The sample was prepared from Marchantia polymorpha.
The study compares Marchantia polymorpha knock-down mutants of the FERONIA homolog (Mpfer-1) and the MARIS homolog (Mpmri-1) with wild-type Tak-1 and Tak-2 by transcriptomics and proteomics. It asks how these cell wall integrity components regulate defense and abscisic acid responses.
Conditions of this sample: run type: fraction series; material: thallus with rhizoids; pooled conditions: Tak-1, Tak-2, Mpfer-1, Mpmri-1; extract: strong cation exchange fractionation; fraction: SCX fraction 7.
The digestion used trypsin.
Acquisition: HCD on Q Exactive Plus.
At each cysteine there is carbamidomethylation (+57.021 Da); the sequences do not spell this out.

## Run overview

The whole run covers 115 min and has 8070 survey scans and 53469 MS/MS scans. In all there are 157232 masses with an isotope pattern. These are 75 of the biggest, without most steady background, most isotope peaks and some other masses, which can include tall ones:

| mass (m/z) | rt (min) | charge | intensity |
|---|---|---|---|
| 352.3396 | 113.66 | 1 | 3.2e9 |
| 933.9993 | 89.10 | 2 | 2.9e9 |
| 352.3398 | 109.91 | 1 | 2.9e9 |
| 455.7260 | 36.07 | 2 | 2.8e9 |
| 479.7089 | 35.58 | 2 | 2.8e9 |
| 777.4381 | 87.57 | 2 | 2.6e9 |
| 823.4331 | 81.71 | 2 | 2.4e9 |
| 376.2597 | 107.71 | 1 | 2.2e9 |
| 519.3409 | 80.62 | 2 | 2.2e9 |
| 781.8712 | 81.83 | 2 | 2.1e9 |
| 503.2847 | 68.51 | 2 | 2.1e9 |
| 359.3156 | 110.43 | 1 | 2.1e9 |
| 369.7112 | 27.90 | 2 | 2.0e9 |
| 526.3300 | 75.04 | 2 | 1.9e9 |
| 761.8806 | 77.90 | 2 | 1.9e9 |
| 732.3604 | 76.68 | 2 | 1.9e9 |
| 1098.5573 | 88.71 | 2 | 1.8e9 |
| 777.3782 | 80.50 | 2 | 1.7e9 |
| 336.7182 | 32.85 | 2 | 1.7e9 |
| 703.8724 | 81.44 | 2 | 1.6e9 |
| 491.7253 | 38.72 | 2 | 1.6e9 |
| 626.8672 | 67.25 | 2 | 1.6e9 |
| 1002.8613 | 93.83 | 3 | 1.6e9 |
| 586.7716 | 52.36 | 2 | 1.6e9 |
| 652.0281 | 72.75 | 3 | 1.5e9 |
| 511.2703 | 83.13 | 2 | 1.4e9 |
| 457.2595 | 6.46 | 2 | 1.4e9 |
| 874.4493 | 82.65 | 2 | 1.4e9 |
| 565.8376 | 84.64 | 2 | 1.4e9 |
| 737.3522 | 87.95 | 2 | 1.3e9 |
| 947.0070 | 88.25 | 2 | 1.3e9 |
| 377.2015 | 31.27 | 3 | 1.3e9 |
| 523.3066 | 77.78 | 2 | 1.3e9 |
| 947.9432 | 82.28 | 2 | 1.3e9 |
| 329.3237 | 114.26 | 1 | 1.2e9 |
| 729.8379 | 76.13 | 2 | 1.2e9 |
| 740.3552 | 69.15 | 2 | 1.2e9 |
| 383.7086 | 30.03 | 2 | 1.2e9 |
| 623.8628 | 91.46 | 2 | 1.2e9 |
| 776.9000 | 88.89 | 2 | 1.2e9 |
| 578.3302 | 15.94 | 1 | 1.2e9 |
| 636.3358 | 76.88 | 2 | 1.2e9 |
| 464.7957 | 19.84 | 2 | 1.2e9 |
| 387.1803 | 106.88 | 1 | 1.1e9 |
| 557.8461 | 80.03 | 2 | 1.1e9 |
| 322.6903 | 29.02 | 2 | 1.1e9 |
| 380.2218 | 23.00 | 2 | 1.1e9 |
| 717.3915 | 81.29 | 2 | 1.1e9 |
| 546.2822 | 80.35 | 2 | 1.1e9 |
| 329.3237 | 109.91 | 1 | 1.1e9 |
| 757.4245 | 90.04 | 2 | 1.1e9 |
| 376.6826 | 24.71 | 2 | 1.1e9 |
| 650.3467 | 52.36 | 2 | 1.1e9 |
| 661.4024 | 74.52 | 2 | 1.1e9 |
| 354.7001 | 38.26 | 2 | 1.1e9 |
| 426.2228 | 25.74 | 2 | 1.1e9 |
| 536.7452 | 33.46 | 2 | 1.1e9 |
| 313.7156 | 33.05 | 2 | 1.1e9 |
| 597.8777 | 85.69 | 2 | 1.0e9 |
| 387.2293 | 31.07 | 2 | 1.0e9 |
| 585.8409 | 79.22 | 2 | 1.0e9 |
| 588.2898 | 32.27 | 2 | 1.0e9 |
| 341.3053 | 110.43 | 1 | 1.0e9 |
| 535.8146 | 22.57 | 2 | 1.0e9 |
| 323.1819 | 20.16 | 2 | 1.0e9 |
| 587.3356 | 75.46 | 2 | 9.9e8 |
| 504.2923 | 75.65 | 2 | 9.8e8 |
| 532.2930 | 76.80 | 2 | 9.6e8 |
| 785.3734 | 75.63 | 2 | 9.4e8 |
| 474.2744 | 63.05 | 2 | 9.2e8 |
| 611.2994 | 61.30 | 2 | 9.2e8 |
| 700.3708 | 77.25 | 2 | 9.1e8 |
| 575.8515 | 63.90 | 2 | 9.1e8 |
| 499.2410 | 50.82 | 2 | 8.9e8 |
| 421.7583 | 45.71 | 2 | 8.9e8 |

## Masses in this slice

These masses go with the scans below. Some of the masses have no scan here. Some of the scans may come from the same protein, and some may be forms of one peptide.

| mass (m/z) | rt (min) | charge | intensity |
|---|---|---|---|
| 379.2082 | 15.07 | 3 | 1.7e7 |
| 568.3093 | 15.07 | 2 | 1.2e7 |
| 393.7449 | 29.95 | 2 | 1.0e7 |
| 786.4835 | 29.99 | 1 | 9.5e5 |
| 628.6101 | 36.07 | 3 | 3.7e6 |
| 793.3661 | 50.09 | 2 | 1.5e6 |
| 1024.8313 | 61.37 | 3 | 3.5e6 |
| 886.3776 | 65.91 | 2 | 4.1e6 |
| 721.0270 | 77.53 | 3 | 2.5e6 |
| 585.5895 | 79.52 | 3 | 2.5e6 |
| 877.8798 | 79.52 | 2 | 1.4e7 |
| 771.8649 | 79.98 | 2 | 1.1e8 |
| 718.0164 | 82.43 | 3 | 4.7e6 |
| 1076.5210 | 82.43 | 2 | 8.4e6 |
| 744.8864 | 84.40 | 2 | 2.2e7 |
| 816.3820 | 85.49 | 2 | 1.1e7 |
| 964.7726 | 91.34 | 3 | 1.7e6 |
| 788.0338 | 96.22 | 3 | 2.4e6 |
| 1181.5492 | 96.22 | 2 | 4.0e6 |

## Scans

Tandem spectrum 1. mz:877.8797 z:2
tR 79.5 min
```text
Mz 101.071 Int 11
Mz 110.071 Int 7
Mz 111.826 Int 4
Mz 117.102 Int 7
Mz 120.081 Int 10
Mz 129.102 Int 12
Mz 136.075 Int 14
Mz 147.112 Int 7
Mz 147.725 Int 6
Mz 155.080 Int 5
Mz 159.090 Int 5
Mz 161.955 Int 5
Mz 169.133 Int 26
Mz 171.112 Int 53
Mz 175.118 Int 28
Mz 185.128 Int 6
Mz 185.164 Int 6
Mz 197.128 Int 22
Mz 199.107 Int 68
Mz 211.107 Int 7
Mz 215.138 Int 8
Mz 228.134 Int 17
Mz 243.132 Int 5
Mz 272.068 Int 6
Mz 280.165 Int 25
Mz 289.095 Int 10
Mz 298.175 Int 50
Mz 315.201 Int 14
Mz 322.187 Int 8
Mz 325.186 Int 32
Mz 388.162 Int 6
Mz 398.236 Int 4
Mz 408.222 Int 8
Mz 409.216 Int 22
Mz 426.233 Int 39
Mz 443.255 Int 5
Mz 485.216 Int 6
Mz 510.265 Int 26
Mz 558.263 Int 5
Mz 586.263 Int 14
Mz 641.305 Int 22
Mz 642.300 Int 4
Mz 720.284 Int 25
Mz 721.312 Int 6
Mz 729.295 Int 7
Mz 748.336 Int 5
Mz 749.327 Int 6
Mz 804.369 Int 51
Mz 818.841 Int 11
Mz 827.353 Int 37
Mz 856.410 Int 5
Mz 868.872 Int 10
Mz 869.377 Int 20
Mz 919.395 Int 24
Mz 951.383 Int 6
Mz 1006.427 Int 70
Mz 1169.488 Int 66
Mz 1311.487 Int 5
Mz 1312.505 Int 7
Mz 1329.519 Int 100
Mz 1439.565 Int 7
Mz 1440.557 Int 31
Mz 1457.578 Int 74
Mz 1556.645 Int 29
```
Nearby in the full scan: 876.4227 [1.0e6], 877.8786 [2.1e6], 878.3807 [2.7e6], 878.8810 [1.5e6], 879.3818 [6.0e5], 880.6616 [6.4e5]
ID: TPVQCYSDYMTSFR (prob. 99%)
What each peak is: 175.12 y1 +R; 322.19 y2 +F; 409.22 y3 +S; 510.27 y4 +T; 641.31 y5 +M; 804.37 y6 +Y; 919.40 y7 +D; 1006.43 y8 +S; 1169.49 y9 +Y; 1329.52 y10 +C; 1457.58 y11 +Q; 729.30 y11^2+; 1556.65 y12 +V; 827.35 y13^2+ +P; 199.11 b2 +TP; 298.18 b3 +V; 426.23 b4 +Q; 586.26 b5 +C; 749.33 b6 +Y; 951.38 b8 +SD; 1439.57 y11-18; 1440.56 y11-17; 720.28 y11-18^2+; 818.84 y13-17^2+; 280.17 b3-18; 408.22 b4-18; 171.11 a2; 398.24 a4; 868.87 p-18^2+; 169.13 int. PV-28; 197.13 int. PV; 228.13 int. VQ; 289.10 int. QC; 325.19 int. PVQ; 388.16 int. VQC; 485.22 int. PVQC; 101.07 imm Q; 120.08 imm F; 136.08 imm Y; 869.38 p-18^2+ 13C

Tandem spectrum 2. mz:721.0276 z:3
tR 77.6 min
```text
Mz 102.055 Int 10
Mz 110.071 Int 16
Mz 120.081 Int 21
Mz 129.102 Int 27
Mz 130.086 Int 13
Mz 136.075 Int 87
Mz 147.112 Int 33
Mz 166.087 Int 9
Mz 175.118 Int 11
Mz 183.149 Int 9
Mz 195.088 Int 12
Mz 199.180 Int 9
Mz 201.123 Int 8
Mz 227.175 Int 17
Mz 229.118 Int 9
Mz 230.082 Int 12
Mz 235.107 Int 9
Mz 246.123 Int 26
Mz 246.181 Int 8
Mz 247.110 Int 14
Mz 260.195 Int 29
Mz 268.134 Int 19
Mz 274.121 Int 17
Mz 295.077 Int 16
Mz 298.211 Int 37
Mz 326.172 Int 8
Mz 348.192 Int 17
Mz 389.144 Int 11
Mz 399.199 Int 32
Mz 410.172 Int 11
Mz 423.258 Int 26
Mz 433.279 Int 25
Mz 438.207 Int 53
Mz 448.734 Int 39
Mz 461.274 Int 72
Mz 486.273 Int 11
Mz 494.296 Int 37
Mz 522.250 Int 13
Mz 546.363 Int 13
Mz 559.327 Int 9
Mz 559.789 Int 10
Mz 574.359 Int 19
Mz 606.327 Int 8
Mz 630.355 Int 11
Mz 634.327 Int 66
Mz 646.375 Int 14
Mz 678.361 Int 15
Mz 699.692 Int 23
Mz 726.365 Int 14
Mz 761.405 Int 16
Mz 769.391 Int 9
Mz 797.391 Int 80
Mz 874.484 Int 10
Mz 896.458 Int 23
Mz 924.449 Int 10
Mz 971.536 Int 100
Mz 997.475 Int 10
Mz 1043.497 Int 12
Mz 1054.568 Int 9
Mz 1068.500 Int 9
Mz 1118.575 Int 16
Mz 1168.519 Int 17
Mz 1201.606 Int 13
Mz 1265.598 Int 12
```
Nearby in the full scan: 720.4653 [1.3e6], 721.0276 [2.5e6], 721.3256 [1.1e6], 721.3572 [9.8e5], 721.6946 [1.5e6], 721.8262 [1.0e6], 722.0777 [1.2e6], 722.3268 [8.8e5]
ID: HGSGVPVYVM(ox)M(ox)PLDSAELVK (prob. 99%)
What each peak is: 147.11 y1 +K; 246.18 y2 +V; 646.38 y6; 761.41 y7 +D; 874.48 y8 +L; 971.54 y9 +P; 486.27 y9^2+; 1118.58 y10 +M(ox); 559.79 y10^2+; 1265.60 y11 +M(ox); 195.09 b2 +HG; 438.21 b5 +SGV; 268.13 b6^2+ +P; 634.33 b7 +V; 797.39 b8 +Y; 399.20 b8^2+; 896.46 b9 +V; 448.73 b9^2+; 1043.50 b10 +M(ox); 522.25 b10^2+; 129.10 y1-18; 130.09 y1-17; 1054.57 y10-64; 1201.61 y11-64; 769.39 a8; 699.69 p-64^3+; 201.12 int. LD-28; 229.12 int. LD; 247.11 int. VM(ox); 295.08 int. M(ox)M(ox); 326.17 int. PLD; 410.17 int. YVM(ox); 102.06 imm E; 110.07 imm H; 136.08 imm Y

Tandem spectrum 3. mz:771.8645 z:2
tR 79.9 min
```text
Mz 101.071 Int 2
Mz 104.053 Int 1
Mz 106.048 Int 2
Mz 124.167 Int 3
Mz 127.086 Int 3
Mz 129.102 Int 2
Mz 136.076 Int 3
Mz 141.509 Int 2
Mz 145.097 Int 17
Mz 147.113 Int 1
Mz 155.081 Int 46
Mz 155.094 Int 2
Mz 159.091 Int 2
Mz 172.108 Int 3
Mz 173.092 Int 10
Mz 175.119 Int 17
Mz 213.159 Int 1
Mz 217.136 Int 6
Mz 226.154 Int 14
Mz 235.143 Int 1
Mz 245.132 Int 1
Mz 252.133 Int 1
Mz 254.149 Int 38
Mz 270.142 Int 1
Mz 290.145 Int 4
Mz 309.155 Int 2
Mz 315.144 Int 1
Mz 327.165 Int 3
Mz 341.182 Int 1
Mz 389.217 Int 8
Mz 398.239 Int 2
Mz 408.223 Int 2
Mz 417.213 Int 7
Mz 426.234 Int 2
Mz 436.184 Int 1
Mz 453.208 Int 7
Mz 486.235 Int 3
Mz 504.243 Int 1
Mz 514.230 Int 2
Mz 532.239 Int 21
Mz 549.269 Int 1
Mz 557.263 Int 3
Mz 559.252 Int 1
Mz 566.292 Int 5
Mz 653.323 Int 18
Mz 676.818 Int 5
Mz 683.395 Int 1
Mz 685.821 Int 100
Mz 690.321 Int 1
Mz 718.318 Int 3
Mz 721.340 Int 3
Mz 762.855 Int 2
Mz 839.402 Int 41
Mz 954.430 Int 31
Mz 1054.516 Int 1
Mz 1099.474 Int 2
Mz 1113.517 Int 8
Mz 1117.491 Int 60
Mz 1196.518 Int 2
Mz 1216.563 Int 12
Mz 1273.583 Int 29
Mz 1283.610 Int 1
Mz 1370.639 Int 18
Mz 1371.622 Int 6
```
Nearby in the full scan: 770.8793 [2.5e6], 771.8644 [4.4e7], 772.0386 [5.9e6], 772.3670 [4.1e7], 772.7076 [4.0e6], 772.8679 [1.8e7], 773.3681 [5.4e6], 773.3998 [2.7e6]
ID: TAPGVYDWSLYDR (prob. 99%)
What each peak is: 175.12 y1 +R; 290.15 y2 +D; 453.21 y3 +Y; 566.29 y4 +L; 653.32 y5 +S; 839.40 y6 +W; 954.43 y7 +D; 1117.49 y8 +Y; 559.25 y8^2+; 1216.56 y9 +V; 1273.58 y10 +G; 1370.64 y11 +P; 685.82 y11^2+; 721.34 y12^2+ +A; 173.09 b2 +TA; 270.14 b3 +P; 327.17 b4 +G; 426.23 b5 +V; 436.18 y3-17; 549.27 y4-17; 1099.47 y8-18; 676.82 y11-18^2+; 155.08 b2-18; 252.13 b3-18; 309.16 b4-18; 408.22 b5-18; 145.10 a2; 398.24 a5; 762.86 p-18^2+; 254.15 int. PGV; 417.21 int. PGVY; 532.24 int. PGVYD; 718.32 int. PGVYDW; 136.08 imm Y; 159.09 imm W

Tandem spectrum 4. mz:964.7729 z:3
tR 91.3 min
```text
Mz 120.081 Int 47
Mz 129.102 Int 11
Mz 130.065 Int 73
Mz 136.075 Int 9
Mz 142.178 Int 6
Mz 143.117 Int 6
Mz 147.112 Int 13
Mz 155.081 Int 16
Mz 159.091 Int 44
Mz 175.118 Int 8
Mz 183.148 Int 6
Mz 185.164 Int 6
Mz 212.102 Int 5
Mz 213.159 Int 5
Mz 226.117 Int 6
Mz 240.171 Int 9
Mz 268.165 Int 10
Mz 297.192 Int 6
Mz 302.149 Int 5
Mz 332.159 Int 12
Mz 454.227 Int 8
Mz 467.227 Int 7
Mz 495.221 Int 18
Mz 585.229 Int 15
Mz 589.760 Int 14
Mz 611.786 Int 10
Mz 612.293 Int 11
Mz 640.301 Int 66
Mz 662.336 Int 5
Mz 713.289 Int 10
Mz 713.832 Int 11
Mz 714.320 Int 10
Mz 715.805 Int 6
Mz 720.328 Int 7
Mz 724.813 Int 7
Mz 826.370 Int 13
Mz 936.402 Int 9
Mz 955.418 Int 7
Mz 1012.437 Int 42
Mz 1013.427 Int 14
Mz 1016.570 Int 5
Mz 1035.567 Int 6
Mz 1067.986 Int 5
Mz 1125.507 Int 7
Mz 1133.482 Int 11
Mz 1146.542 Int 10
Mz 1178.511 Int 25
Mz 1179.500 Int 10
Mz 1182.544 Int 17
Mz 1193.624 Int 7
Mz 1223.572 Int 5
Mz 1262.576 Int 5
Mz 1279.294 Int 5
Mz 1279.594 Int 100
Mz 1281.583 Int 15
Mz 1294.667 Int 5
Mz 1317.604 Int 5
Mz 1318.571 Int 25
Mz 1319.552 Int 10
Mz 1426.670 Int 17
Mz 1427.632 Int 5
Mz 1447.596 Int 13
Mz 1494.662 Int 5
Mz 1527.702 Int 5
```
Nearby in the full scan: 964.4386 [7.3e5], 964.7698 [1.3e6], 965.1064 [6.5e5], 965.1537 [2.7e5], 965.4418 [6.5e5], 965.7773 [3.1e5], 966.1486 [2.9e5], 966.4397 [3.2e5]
ID: YPAYPQSENQWTFPGIGELQCYDK with an M+1 precursor (prob. 99%)
What each peak is: 147.11 y1 +K; 585.23 y4 +CYD; 713.29 y5 +Q; 826.37 y6 +L; 955.42 y7 +E; 1012.44 y8 +G; 1125.51 y9 +I; 1182.54 y10 +G; 1279.59 y11 +P; 640.30 y11^2+; 1426.67 y12 +F; 713.83 y12^2+; 1527.70 y13 +T; 332.16 b3 +YPA; 495.22 b4 +Y; 720.33 b6 +PQ; 936.40 b8 +SE; 1178.51 b10 +NQ; 129.10 y1-18; 1262.58 y11-17; 1447.60 b12-18; 467.23 a4; 155.08 int. PG; 226.12 int. PQ; 268.17 int. PGI; 302.15 int. FPG; 454.23 int. PGIGE; 120.08 imm F; 136.08 imm Y; 159.09 imm W

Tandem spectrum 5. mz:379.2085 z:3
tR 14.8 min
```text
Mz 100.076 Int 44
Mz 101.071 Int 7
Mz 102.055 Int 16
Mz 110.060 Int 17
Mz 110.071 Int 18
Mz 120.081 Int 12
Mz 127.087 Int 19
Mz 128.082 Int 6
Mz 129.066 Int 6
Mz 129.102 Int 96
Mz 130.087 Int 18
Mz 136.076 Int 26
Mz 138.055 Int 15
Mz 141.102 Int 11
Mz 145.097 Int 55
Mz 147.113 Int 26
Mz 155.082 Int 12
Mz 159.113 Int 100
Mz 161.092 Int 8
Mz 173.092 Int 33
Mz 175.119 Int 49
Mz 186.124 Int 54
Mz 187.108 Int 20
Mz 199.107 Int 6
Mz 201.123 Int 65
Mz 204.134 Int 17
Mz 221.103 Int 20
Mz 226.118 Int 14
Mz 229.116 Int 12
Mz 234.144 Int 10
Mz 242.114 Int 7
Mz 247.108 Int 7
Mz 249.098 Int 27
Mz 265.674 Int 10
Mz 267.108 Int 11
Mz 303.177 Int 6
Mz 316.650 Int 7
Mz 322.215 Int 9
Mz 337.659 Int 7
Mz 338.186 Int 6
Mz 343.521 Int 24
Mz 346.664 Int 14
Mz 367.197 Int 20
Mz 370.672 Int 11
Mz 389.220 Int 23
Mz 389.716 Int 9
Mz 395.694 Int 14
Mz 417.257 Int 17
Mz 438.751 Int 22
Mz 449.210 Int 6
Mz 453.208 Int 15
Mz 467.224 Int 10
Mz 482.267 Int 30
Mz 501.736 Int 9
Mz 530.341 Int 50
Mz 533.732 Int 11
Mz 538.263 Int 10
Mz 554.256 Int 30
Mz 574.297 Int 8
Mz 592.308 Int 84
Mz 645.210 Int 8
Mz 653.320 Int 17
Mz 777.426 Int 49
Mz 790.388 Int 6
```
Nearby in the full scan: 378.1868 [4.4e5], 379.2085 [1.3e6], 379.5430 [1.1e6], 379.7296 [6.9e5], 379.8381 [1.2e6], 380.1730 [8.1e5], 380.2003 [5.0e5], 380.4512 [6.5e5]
ID: ATSVGKPQYGK (prob. 99%)
What each peak is: 147.11 y1 +K; 204.13 y2 +G; 367.20 y3 +Y; 592.31 y5 +PQ; 777.43 y7 +GK; 389.22 y7^2+; 438.75 y8^2+ +V; 482.27 y9^2+ +S; 173.09 b2 +AT; 129.10 y1-18; 130.09 y1-17; 186.12 y2-18; 187.11 y2-17; 155.08 b2-18; 242.11 b3-18; 145.10 a2; 101.07 imm Q; 136.08 imm Y

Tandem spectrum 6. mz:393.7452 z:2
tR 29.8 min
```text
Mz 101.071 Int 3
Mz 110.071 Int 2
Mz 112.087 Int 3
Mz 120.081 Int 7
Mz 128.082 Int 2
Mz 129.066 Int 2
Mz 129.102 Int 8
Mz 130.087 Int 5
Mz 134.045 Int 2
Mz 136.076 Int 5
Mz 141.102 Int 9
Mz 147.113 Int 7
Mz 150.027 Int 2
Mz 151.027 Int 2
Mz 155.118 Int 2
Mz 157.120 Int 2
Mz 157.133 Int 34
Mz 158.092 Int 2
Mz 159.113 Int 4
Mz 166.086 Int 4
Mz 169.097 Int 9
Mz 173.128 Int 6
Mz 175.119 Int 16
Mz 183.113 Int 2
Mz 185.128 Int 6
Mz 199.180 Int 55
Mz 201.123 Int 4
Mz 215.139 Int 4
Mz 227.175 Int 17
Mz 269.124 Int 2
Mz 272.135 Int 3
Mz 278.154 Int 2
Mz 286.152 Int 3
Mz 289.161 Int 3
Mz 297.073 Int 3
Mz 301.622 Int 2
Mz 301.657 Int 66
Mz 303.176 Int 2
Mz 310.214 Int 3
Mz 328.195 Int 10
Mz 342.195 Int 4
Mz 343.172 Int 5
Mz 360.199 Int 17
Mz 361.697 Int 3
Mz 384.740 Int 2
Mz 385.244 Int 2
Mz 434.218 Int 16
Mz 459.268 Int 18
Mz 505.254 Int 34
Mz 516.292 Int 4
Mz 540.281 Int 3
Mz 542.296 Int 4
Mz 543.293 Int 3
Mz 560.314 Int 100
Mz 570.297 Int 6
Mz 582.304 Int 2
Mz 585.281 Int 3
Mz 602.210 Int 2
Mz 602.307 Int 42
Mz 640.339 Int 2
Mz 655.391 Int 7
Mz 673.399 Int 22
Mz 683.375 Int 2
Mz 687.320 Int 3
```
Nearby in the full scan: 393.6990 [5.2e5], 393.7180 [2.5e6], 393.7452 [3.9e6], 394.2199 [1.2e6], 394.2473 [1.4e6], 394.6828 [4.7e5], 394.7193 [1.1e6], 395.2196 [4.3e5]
ID: ILTVANR (prob. 99%)
What each peak is: 175.12 y1 +R; 289.16 y2 +N; 360.20 y3 +A; 459.27 y4 +V; 560.31 y5 +T; 673.40 y6 +L; 227.18 b2 +IL; 158.09 y1-17; 272.14 y2-17; 343.17 y3-17; 543.29 y5-17; 655.39 y6-18; 328.20 y6-18^2+; 310.21 b3-18; 199.18 a2; 384.74 p-18^2+; 173.13 int. TV-28; 183.11 int. TV-18; 201.12 int. TV; 215.14 int. LT; 385.24 int. LTVA; 112.09 imm R-17

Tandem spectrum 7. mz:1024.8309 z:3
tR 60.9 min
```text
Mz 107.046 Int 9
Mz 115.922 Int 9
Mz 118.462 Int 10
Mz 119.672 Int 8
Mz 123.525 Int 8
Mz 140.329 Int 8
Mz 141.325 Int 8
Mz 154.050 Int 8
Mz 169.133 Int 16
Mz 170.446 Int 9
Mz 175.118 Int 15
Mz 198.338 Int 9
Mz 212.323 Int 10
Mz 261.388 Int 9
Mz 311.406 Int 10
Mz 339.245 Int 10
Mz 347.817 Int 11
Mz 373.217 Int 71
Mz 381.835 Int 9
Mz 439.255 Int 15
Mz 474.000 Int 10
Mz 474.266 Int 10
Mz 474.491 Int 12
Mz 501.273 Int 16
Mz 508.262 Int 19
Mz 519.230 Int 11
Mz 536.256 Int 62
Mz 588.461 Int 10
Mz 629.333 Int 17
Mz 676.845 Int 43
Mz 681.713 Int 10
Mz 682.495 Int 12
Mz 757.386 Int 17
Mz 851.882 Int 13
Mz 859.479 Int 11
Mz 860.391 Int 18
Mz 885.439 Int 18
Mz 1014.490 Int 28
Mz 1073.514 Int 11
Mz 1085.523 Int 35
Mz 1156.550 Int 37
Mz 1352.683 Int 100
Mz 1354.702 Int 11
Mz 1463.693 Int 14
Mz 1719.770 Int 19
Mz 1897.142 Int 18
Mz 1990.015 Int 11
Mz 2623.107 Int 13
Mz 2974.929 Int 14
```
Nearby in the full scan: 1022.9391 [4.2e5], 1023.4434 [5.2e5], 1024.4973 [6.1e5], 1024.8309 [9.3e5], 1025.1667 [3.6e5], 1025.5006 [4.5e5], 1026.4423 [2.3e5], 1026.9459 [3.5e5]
ID: GHQNVPILDGESSEQQPVAAEQQQQPTR with an M+1 precursor (prob. 90%)
What each peak is: 175.12 y1 +R; 373.22 y3 +PT; 501.27 y4 +Q; 629.33 y5 +Q; 757.39 y6 +Q; 885.44 y7 +Q; 1014.49 y8 +E; 1085.52 y9 +A; 1156.55 y10 +A; 1352.68 y12 +PV; 676.85 y12^2+; 536.26 b5; 859.48 b8 +PIL; 1463.69 b14; 1719.77 b16 +QQ; 860.39 b16^2+; 519.23 b5-17; 851.88 b16-17^2+; 508.26 a5; 439.26 int. PILD

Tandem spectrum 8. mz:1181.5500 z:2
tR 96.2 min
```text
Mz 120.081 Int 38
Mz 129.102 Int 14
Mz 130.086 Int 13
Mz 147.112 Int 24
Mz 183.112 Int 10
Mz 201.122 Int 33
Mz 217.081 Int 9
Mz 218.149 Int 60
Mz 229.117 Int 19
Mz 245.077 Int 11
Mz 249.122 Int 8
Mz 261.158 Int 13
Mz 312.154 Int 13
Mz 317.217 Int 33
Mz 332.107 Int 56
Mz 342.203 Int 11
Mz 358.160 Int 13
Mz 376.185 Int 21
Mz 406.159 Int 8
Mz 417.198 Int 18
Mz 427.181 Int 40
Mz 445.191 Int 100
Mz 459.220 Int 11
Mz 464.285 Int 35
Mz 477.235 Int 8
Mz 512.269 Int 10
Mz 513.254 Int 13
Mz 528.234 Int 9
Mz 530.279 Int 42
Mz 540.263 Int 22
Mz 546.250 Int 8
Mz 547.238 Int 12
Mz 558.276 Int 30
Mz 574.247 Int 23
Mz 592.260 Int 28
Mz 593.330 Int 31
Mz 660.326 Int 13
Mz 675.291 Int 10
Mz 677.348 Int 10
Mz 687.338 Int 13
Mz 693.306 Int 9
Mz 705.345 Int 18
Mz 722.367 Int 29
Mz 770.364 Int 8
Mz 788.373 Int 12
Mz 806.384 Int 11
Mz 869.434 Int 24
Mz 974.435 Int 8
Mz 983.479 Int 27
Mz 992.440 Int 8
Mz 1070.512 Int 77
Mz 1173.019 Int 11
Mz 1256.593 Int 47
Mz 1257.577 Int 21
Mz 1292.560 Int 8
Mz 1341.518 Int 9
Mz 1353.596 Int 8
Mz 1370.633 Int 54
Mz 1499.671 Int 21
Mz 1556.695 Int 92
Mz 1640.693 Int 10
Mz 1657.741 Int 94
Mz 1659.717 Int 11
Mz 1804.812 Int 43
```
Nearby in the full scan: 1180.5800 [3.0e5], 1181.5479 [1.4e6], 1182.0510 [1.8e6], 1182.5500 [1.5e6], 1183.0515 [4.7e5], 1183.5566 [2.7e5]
ID: LSEDLFTGENWSNFEEFVAK (prob. 99%)
What each peak is: 147.11 y1 +K; 218.15 y2 +A; 317.22 y3 +V; 464.29 y4 +F; 593.33 y5 +E; 722.37 y6 +E; 869.43 y7 +F; 983.48 y8 +N; 1070.51 y9 +S; 1256.59 y10 +W; 1370.63 y11 +N; 1499.67 y12 +E; 1556.70 y13 +G; 1657.74 y14 +T; 1804.81 y15 +F; 201.12 b2 +LS; 445.19 b4 +ED; 558.28 b5 +L; 705.35 b6 +F; 806.38 b7 +T; 1292.56 b11; 129.10 y1-18; 130.09 y1-17; 1353.60 y11-17; 183.11 b2-18; 312.15 b3-18; 427.18 b4-18; 540.26 b5-18; 687.34 b6-18; 788.37 b7-18; 974.44 b9-18; 417.20 a4; 530.28 a5; 677.35 a6; 1173.02 p-17^2+; 217.08 int. SE; 229.12 int. DL; 245.08 int. ED; 249.12 int. FT; 261.16 int. LF; 332.11 int. SED; 358.16 int. EDL; 376.19 int. DLF; 406.16 int. FEE; 477.24 int. DLFT; 120.08 imm F

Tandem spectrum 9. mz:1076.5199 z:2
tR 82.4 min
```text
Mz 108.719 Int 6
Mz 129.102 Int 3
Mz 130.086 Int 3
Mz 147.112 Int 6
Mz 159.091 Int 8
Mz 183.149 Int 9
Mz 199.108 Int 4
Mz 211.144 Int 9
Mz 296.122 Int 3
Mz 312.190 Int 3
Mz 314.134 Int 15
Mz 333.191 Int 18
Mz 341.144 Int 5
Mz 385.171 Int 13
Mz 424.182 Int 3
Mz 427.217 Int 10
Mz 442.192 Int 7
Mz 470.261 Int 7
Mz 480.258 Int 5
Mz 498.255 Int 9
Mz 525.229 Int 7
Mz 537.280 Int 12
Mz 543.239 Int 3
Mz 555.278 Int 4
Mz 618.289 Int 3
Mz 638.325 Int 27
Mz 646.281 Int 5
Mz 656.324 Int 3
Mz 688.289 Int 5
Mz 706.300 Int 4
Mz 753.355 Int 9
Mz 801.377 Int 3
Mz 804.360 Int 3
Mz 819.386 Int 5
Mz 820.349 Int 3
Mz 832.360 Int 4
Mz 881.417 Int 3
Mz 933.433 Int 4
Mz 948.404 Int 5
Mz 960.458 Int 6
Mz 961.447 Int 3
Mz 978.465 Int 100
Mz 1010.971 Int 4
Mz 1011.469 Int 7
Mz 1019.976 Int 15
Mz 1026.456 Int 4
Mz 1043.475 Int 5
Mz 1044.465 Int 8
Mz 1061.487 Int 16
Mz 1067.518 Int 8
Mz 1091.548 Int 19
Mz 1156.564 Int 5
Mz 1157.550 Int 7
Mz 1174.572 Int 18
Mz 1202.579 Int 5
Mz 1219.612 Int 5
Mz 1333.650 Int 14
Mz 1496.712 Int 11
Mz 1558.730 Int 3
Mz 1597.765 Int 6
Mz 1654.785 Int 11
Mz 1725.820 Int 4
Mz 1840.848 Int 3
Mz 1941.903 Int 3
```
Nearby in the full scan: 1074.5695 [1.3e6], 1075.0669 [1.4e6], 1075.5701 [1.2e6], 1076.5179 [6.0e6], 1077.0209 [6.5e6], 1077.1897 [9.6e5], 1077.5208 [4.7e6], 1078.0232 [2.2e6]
ID: IPTDAGTYNQLPQDTGFWK (prob. 99%)
What each peak is: 147.11 y1 +K; 333.19 y2 +W; 480.26 y3 +F; 537.28 y4 +G; 638.33 y5 +T; 753.36 y6 +D; 881.42 y7 +Q; 978.47 y8 +P; 1091.55 y9 +L; 1219.61 y10 +Q; 1333.65 y11 +N; 1496.71 y12 +Y; 1597.77 y13 +T; 1654.79 y14 +G; 1725.82 y15 +A; 1840.85 y16 +D; 1941.90 y17 +T; 1019.98 y18^2+ +P; 211.14 b2 +IP; 312.19 b3 +T; 427.22 b4 +D; 498.26 b5 +A; 555.28 b6 +G; 656.32 b7 +T; 819.39 b8 +Y; 933.43 b9 +N; 1061.49 b10 +Q; 1174.57 b11 +L; 129.10 y1-18; 130.09 y1-17; 960.46 y8-18; 961.45 y8-17; 1202.58 y10-17; 1010.97 y18-18^2+; 1011.47 y18-17^2+; 801.38 b8-18; 1043.48 b10-18; 1044.47 b10-17; 1156.56 b11-18; 1157.55 b11-17; 183.15 a2; 470.26 a5; 1067.52 p-18^2+; 199.11 int. PT; 296.12 int. PTD-18; 314.13 int. PTD; 341.14 int. PQD; 385.17 int. PTDA; 442.19 int. PQDT; 543.24 int. PTDAGT; 646.28 int. PQDTGF; 159.09 imm W

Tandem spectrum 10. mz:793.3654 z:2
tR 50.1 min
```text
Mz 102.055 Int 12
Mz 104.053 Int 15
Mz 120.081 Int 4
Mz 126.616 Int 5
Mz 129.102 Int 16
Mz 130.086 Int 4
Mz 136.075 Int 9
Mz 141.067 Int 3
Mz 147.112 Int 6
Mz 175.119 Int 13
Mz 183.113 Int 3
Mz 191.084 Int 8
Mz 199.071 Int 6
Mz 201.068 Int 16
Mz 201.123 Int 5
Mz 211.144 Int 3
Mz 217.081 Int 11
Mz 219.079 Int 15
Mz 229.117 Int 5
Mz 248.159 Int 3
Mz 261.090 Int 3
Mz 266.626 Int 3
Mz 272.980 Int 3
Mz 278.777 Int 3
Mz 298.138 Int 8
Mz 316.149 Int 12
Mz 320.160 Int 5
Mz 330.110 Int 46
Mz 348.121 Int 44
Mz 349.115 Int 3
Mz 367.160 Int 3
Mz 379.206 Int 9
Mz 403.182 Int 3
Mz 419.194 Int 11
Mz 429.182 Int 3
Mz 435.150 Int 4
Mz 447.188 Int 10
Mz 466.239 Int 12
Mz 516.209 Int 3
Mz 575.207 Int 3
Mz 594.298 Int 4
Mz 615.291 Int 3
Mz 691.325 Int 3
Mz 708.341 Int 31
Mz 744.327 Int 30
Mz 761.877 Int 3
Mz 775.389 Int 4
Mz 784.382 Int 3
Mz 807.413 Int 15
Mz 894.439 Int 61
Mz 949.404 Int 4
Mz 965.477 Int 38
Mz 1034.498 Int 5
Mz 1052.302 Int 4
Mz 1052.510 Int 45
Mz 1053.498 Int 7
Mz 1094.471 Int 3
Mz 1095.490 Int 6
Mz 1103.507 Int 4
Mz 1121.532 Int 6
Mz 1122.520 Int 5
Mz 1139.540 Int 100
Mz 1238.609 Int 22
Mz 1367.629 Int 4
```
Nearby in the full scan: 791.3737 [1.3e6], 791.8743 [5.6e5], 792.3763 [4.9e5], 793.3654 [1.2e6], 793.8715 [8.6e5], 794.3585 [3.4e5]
ID: MSEVSSASVNQSGFR (prob. 99%)
What each peak is: 175.12 y1 +R; 379.21 y3 +GF; 466.24 y4 +S; 594.30 y5 +Q; 708.34 y6 +N; 807.41 y7 +V; 894.44 y8 +S; 965.48 y9 +A; 1052.51 y10 +S; 1139.54 y11 +S; 1238.61 y12 +V; 219.08 b2 +MS; 348.12 b3 +E; 447.19 b4 +V; 1034.50 y10-18; 1121.53 y11-18; 1122.52 y11-17; 201.07 b2-18; 330.11 b3-18; 429.18 b4-18; 516.21 b5-18; 191.08 a2; 419.19 a4; 199.07 int. SE-18; 201.12 int. EV-28; 217.08 int. SE; 229.12 int. EV; 298.14 int. SEV-18; 316.15 int. SEV; 403.18 int. SEVS; 102.06 imm E; 104.05 imm M; 120.08 imm F

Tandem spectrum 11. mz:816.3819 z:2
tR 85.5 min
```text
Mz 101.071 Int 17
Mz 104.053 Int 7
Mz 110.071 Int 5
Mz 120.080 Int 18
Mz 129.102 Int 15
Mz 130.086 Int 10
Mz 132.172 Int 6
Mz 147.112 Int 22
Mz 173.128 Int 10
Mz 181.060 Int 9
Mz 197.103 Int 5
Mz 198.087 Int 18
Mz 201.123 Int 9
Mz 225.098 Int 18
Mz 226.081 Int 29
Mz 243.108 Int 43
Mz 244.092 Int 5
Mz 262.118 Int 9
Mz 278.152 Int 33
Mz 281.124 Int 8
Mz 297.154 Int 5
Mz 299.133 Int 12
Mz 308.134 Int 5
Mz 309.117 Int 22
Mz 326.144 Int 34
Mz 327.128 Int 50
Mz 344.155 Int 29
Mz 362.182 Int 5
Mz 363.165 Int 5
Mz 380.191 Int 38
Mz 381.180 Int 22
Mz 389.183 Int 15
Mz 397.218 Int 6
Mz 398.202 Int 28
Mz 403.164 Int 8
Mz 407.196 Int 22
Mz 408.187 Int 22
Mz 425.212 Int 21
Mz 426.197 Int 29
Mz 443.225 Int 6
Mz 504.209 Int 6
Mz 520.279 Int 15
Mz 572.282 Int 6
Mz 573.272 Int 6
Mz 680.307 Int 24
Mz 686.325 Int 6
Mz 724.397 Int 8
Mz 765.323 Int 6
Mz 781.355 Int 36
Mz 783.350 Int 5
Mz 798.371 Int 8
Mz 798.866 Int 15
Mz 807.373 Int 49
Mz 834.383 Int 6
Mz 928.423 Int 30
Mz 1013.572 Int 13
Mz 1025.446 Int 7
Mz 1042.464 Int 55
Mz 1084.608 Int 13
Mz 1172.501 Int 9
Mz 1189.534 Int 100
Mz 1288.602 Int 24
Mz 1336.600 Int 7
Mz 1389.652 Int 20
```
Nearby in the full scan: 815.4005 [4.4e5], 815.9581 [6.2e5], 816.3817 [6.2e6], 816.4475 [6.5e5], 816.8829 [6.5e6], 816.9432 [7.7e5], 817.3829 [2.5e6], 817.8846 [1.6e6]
ID: QNTVFNFTCLEMK (prob. 99%)
What each peak is: 147.11 y1 +K; 278.15 y2 +M; 407.20 y3 +E; 520.28 y4 +L; 680.31 y5 +C; 781.36 y6 +T; 928.42 y7 +F; 1042.46 y8 +N; 1189.53 y9 +F; 1288.60 y10 +V; 1389.65 y11 +T; 243.11 b2 +QN; 344.16 b3 +T; 443.23 b4 +V; 129.10 y1-18; 130.09 y1-17; 389.18 y3-18; 1025.45 y8-17; 1172.50 y9-17; 225.10 b2-18; 226.08 b2-17; 326.14 b3-18; 327.13 b3-17; 425.21 b4-18; 426.20 b4-17; 572.28 b5-18; 686.33 b6-18; 834.38 b7-17; 1336.60 b11-18; 101.07 a1; 807.37 p-18^2+; 173.13 int. TV-28; 201.12 int. TV; 262.12 int. FN; 363.17 int. NFT; 403.16 int. CLE; 504.21 int. TCLE; 104.05 imm M; 120.08 imm F

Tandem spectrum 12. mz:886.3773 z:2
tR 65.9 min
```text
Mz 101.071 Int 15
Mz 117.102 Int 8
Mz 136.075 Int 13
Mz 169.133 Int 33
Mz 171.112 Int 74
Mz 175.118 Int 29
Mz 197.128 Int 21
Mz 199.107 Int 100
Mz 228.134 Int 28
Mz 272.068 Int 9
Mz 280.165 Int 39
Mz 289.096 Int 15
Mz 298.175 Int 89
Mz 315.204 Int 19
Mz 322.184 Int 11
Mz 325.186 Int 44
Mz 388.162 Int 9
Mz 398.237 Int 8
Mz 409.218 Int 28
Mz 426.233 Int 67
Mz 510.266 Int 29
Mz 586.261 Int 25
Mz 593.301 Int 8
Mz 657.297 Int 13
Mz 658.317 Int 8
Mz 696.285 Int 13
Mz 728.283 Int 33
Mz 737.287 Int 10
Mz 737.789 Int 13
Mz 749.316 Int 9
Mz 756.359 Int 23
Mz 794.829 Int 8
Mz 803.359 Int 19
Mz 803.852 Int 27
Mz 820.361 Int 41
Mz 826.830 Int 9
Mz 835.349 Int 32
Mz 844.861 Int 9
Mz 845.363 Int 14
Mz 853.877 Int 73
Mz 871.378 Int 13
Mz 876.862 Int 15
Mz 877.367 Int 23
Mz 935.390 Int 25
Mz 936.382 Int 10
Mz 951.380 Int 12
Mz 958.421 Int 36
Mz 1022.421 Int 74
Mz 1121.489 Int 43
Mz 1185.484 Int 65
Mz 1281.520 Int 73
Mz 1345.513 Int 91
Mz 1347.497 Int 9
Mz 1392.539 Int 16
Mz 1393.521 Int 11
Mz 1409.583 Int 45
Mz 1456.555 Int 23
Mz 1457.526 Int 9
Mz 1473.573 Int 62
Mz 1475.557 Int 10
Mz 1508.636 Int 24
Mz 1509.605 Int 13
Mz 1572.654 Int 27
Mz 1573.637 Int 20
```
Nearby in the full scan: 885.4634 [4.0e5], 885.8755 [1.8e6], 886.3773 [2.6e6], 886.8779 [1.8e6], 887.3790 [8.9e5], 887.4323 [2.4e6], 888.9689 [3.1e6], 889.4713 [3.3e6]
ID: TPVQCYSDYM(ox)TSFR with an M+1 precursor (prob. 99%)
What each peak is: 175.12 y1 +R; 322.18 y2 +F; 409.22 y3 +S; 510.27 y4 +T; 657.30 y5 +M(ox); 820.36 y6 +Y; 935.39 y7 +D; 1022.42 y8 +S; 1185.48 y9 +Y; 1345.51 y10 +C; 1473.57 y11 +Q; 737.29 y11^2+; 835.35 y13^2+ +PV; 199.11 b2 +TP; 298.18 b3 +V; 426.23 b4 +Q; 586.26 b5 +C; 951.38 b8 +YSD; 593.30 y5-64; 756.36 y6-64; 958.42 y8-64; 1121.49 y9-64; 1281.52 y10-64; 1409.58 y11-64; 1456.56 y11-17; 728.28 y11-18^2+; 1508.64 y12-64; 826.83 y13-17^2+; 280.17 b3-18; 171.11 a2; 398.24 a4; 853.88 p-64^2+; 876.86 p-18^2+; 877.37 p-17^2+; 169.13 int. PV-28; 197.13 int. PV; 228.13 int. VQ; 289.10 int. QC; 325.19 int. PVQ; 388.16 int. VQC; 101.07 imm Q; 136.08 imm Y; 737.79 y11^2+ 13C

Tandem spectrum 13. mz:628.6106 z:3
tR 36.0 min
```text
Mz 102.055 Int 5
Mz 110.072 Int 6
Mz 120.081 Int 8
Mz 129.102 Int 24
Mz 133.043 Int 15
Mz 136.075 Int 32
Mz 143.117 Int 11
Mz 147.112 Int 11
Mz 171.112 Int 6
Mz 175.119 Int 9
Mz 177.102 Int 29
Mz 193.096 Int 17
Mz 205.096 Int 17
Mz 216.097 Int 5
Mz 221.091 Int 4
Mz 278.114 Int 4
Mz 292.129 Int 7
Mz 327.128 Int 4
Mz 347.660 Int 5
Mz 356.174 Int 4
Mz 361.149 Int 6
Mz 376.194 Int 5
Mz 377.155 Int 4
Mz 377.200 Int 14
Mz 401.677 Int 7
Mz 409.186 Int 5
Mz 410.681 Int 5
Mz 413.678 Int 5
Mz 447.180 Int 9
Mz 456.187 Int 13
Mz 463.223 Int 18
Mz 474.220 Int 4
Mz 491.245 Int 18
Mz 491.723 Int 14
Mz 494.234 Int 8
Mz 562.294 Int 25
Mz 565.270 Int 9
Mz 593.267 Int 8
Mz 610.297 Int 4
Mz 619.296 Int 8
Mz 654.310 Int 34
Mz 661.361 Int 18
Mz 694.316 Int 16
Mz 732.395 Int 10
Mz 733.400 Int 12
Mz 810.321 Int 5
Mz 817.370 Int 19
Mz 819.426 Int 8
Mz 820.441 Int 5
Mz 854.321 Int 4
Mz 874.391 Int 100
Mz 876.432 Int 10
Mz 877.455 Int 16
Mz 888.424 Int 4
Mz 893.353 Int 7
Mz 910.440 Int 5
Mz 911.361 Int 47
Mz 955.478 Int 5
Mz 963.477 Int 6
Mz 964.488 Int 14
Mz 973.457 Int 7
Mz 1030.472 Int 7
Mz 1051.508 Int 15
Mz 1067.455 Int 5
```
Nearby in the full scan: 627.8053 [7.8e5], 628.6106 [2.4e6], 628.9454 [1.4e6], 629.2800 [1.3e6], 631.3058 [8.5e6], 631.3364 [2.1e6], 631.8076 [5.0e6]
ID: TPSHAAECGVGYYNTEK (prob. 99%)
What each peak is: 147.11 y1 +K; 377.20 y3 +TE; 491.25 y4 +N; 654.31 y5 +Y; 817.37 y6 +Y; 409.19 y6^2+; 874.39 y7 +G; 973.46 y8 +V; 1030.47 y9 +G; 494.23 b5; 565.27 b6 +A; 694.32 b7 +E; 347.66 b7^2+; 911.36 b9 +CG; 456.19 b9^2+; 1067.46 b11 +VG; 129.10 y1-18; 474.22 y4-17; 893.35 b9-18; 447.18 b9-18^2+; 171.11 a2; 193.10 int. GY-28; 216.10 int. NT; 221.09 int. GY; 278.11 int. YN; 593.27 int. PSHAAE; 102.06 imm E; 110.07 imm H; 133.04 imm C(cam); 136.08 imm Y

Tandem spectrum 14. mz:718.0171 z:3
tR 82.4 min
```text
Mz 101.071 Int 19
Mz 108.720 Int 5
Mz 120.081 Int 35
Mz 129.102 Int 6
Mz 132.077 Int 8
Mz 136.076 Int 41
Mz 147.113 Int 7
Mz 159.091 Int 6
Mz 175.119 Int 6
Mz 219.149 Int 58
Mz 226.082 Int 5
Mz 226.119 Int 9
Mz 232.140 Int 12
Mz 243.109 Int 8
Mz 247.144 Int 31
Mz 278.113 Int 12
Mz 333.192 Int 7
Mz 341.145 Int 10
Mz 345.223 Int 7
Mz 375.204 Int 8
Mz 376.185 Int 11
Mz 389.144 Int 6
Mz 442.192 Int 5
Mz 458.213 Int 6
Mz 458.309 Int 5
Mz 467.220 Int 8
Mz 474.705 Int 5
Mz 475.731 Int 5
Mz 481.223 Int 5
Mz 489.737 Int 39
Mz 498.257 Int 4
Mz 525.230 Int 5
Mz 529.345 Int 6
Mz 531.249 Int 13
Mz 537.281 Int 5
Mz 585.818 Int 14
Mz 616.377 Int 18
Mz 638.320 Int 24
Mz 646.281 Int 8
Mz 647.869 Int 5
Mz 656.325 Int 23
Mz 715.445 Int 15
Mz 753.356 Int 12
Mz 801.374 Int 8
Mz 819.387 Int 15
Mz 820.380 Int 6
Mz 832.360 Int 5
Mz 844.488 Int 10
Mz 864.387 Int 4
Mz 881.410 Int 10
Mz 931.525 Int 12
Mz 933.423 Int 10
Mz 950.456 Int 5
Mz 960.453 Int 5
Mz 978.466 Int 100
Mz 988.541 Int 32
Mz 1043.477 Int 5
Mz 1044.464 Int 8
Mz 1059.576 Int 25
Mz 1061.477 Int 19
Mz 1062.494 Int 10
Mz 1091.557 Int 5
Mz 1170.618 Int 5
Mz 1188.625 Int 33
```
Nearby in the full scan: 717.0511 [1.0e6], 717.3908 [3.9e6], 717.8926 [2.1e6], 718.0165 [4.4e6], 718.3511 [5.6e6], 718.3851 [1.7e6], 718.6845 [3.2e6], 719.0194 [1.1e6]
Same neutral mass as scan 9, in a different charge state and at about the same time. Recurring here: scan 9's b9, y1, y2, y4, y6, y7, y8 and y9.
ID: IPTDAGTYNQLPQDTGFWK (prob. 98%)
What each peak is: 147.11 y1 +K; 333.19 y2 +W; 537.28 y4 +GF; 753.36 y6 +DT; 881.41 y7 +Q; 978.47 y8 +P; 489.74 y8^2+; 1091.56 y9 +L; 498.26 b5; 656.33 b7 +GT; 819.39 b8 +Y; 933.42 b9 +N; 129.10 y1-18; 864.39 y7-17; 960.45 y8-18; 481.22 y8-17^2+; 801.37 b8-18; 1043.48 b10-18; 1044.46 b10-17; 226.12 int. PQ; 243.11 int. NQ; 278.11 int. YN; 341.15 int. PQD; 442.19 int. PQDT; 646.28 int. PQDTGF; 101.07 imm Q; 120.08 imm F; 136.08 imm Y; 159.09 imm W
Probably co-isolated: FVQAGSEVSALLGR (2+), giving 175.12 y1; 232.14 y2; 247.14 b2; 345.22 y3; 375.20 b3; 458.31 y4; 529.35 y5; 616.38 y6; 715.45 y7; 844.49 y8; 931.53 y9; 988.54 y10; 1059.58 y11

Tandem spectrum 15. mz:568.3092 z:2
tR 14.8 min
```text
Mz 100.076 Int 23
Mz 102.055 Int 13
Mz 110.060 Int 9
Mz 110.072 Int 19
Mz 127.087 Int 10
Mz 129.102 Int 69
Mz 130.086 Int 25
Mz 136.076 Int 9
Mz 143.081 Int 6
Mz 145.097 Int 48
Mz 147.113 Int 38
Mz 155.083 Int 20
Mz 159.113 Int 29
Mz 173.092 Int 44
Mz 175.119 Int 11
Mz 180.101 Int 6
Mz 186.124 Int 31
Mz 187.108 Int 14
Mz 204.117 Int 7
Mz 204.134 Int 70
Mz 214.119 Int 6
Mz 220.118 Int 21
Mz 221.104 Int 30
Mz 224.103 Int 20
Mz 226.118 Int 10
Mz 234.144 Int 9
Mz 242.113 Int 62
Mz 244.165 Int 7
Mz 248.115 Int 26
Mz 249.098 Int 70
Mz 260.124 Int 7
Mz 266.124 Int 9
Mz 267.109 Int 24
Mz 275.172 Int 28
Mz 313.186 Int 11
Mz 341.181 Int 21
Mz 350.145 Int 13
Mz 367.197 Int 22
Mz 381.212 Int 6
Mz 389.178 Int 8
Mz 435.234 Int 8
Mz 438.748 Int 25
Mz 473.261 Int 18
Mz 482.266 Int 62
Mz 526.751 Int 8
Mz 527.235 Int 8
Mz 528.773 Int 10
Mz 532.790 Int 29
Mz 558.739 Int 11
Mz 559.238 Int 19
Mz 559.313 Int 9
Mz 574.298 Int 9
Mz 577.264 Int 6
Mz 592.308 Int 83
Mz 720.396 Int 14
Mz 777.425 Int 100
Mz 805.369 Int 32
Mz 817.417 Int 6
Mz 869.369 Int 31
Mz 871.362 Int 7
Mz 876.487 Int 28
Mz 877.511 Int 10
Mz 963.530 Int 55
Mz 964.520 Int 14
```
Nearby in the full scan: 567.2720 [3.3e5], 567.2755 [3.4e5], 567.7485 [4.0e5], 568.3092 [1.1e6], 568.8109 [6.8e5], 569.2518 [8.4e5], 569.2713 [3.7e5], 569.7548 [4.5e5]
The same neutral mass as scan 5, in a different charge state and at about the same time. Recurring here: scan 5's b2, y1, y2, y3, y5, y7, y8^2+ and y9^2+.
ID: ATSVGKPQYGK (prob. 99%)
What each peak is: 147.11 y1 +K; 204.13 y2 +G; 367.20 y3 +Y; 592.31 y5 +PQ; 777.43 y7 +GK; 876.49 y8 +V; 438.75 y8^2+; 963.53 y9 +S; 482.27 y9^2+; 532.79 y10^2+ +T; 173.09 b2 +AT; 260.12 b3 +S; 129.10 y1-18; 130.09 y1-17; 186.12 y2-18; 187.11 y2-17; 473.26 y9-18^2+; 155.08 b2-18; 242.11 b3-18; 341.18 b4-18; 145.10 a2; 226.12 int. PQ; 136.08 imm Y

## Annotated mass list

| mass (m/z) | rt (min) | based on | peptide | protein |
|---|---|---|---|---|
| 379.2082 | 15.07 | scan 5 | ATSVGKPQYGK | Beta-amylase (A0A176WRX4) |
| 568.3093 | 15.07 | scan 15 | ATSVGKPQYGK | Beta-amylase (A0A176WRX4) |
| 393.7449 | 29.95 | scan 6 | ILTVANR | Beta-amylase (A0A176WRX4) |
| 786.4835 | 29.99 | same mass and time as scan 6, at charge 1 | ILTVANR | Beta-amylase (A0A176WRX4) |
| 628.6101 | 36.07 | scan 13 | TPSHAAECGVGYYNTEK | Beta-amylase (A0A176WRX4) |
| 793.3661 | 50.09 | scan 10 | MSEVSSASVNQSGFR | Beta-amylase (A0A176WRX4) |
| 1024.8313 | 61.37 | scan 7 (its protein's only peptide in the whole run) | GHQNVPILDGESSEQQPVAAEQQQQPTR with an M+1 precursor | Histone-binding protein RBBP4-like N-terminal domain-containing protein (A0A176W3B6) (rests on one peptide) |
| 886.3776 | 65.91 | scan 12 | TPVQCYSDYM(ox)TSFR with an M+1 precursor | Beta-amylase (A0A176WRX4) |
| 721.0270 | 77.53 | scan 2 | HGSGVPVYVM(ox)M(ox)PLDSAELVK | Beta-amylase (A0A176WRX4) |
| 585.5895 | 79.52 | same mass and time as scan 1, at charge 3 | TPVQCYSDYMTSFR | Beta-amylase (A0A176WRX4) |
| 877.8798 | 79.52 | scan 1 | TPVQCYSDYMTSFR | Beta-amylase (A0A176WRX4) |
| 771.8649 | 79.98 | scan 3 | TAPGVYDWSLYDR | Beta-amylase (A0A176WRX4) |
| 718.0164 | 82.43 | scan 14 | IPTDAGTYNQLPQDTGFWK | Beta-amylase (A0A176WRX4) |
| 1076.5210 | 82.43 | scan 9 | IPTDAGTYNQLPQDTGFWK | Beta-amylase (A0A176WRX4) |
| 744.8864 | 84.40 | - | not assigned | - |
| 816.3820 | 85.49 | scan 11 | QNTVFNFTCLEMK | Beta-amylase (A0A176WRX4) |
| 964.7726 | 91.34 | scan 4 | YPAYPQSENQWTFPGIGELQCYDK with an M+1 precursor | Beta-amylase (A0A176WRX4) |
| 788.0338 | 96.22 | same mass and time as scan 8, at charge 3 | LSEDLFTGENWSNFEEFVAK | Beta-amylase (A0A176WRX4) |
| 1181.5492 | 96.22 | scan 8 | LSEDLFTGENWSNFEEFVAK | Beta-amylase (A0A176WRX4) |

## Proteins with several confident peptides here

- Scans 1, 2, 3, 4, 5, 6, 8, 9, 10, 11, 12, 13, 14 and 15: 11 peptides of Beta-amylase (AXG93_4346s1230, A0A176WRX4). These scans cover residues 4-23, 58-70, 145-158, 184-207, 217-246, 274-280, 302-318, 332-344 and 417-451 of its 454 residues.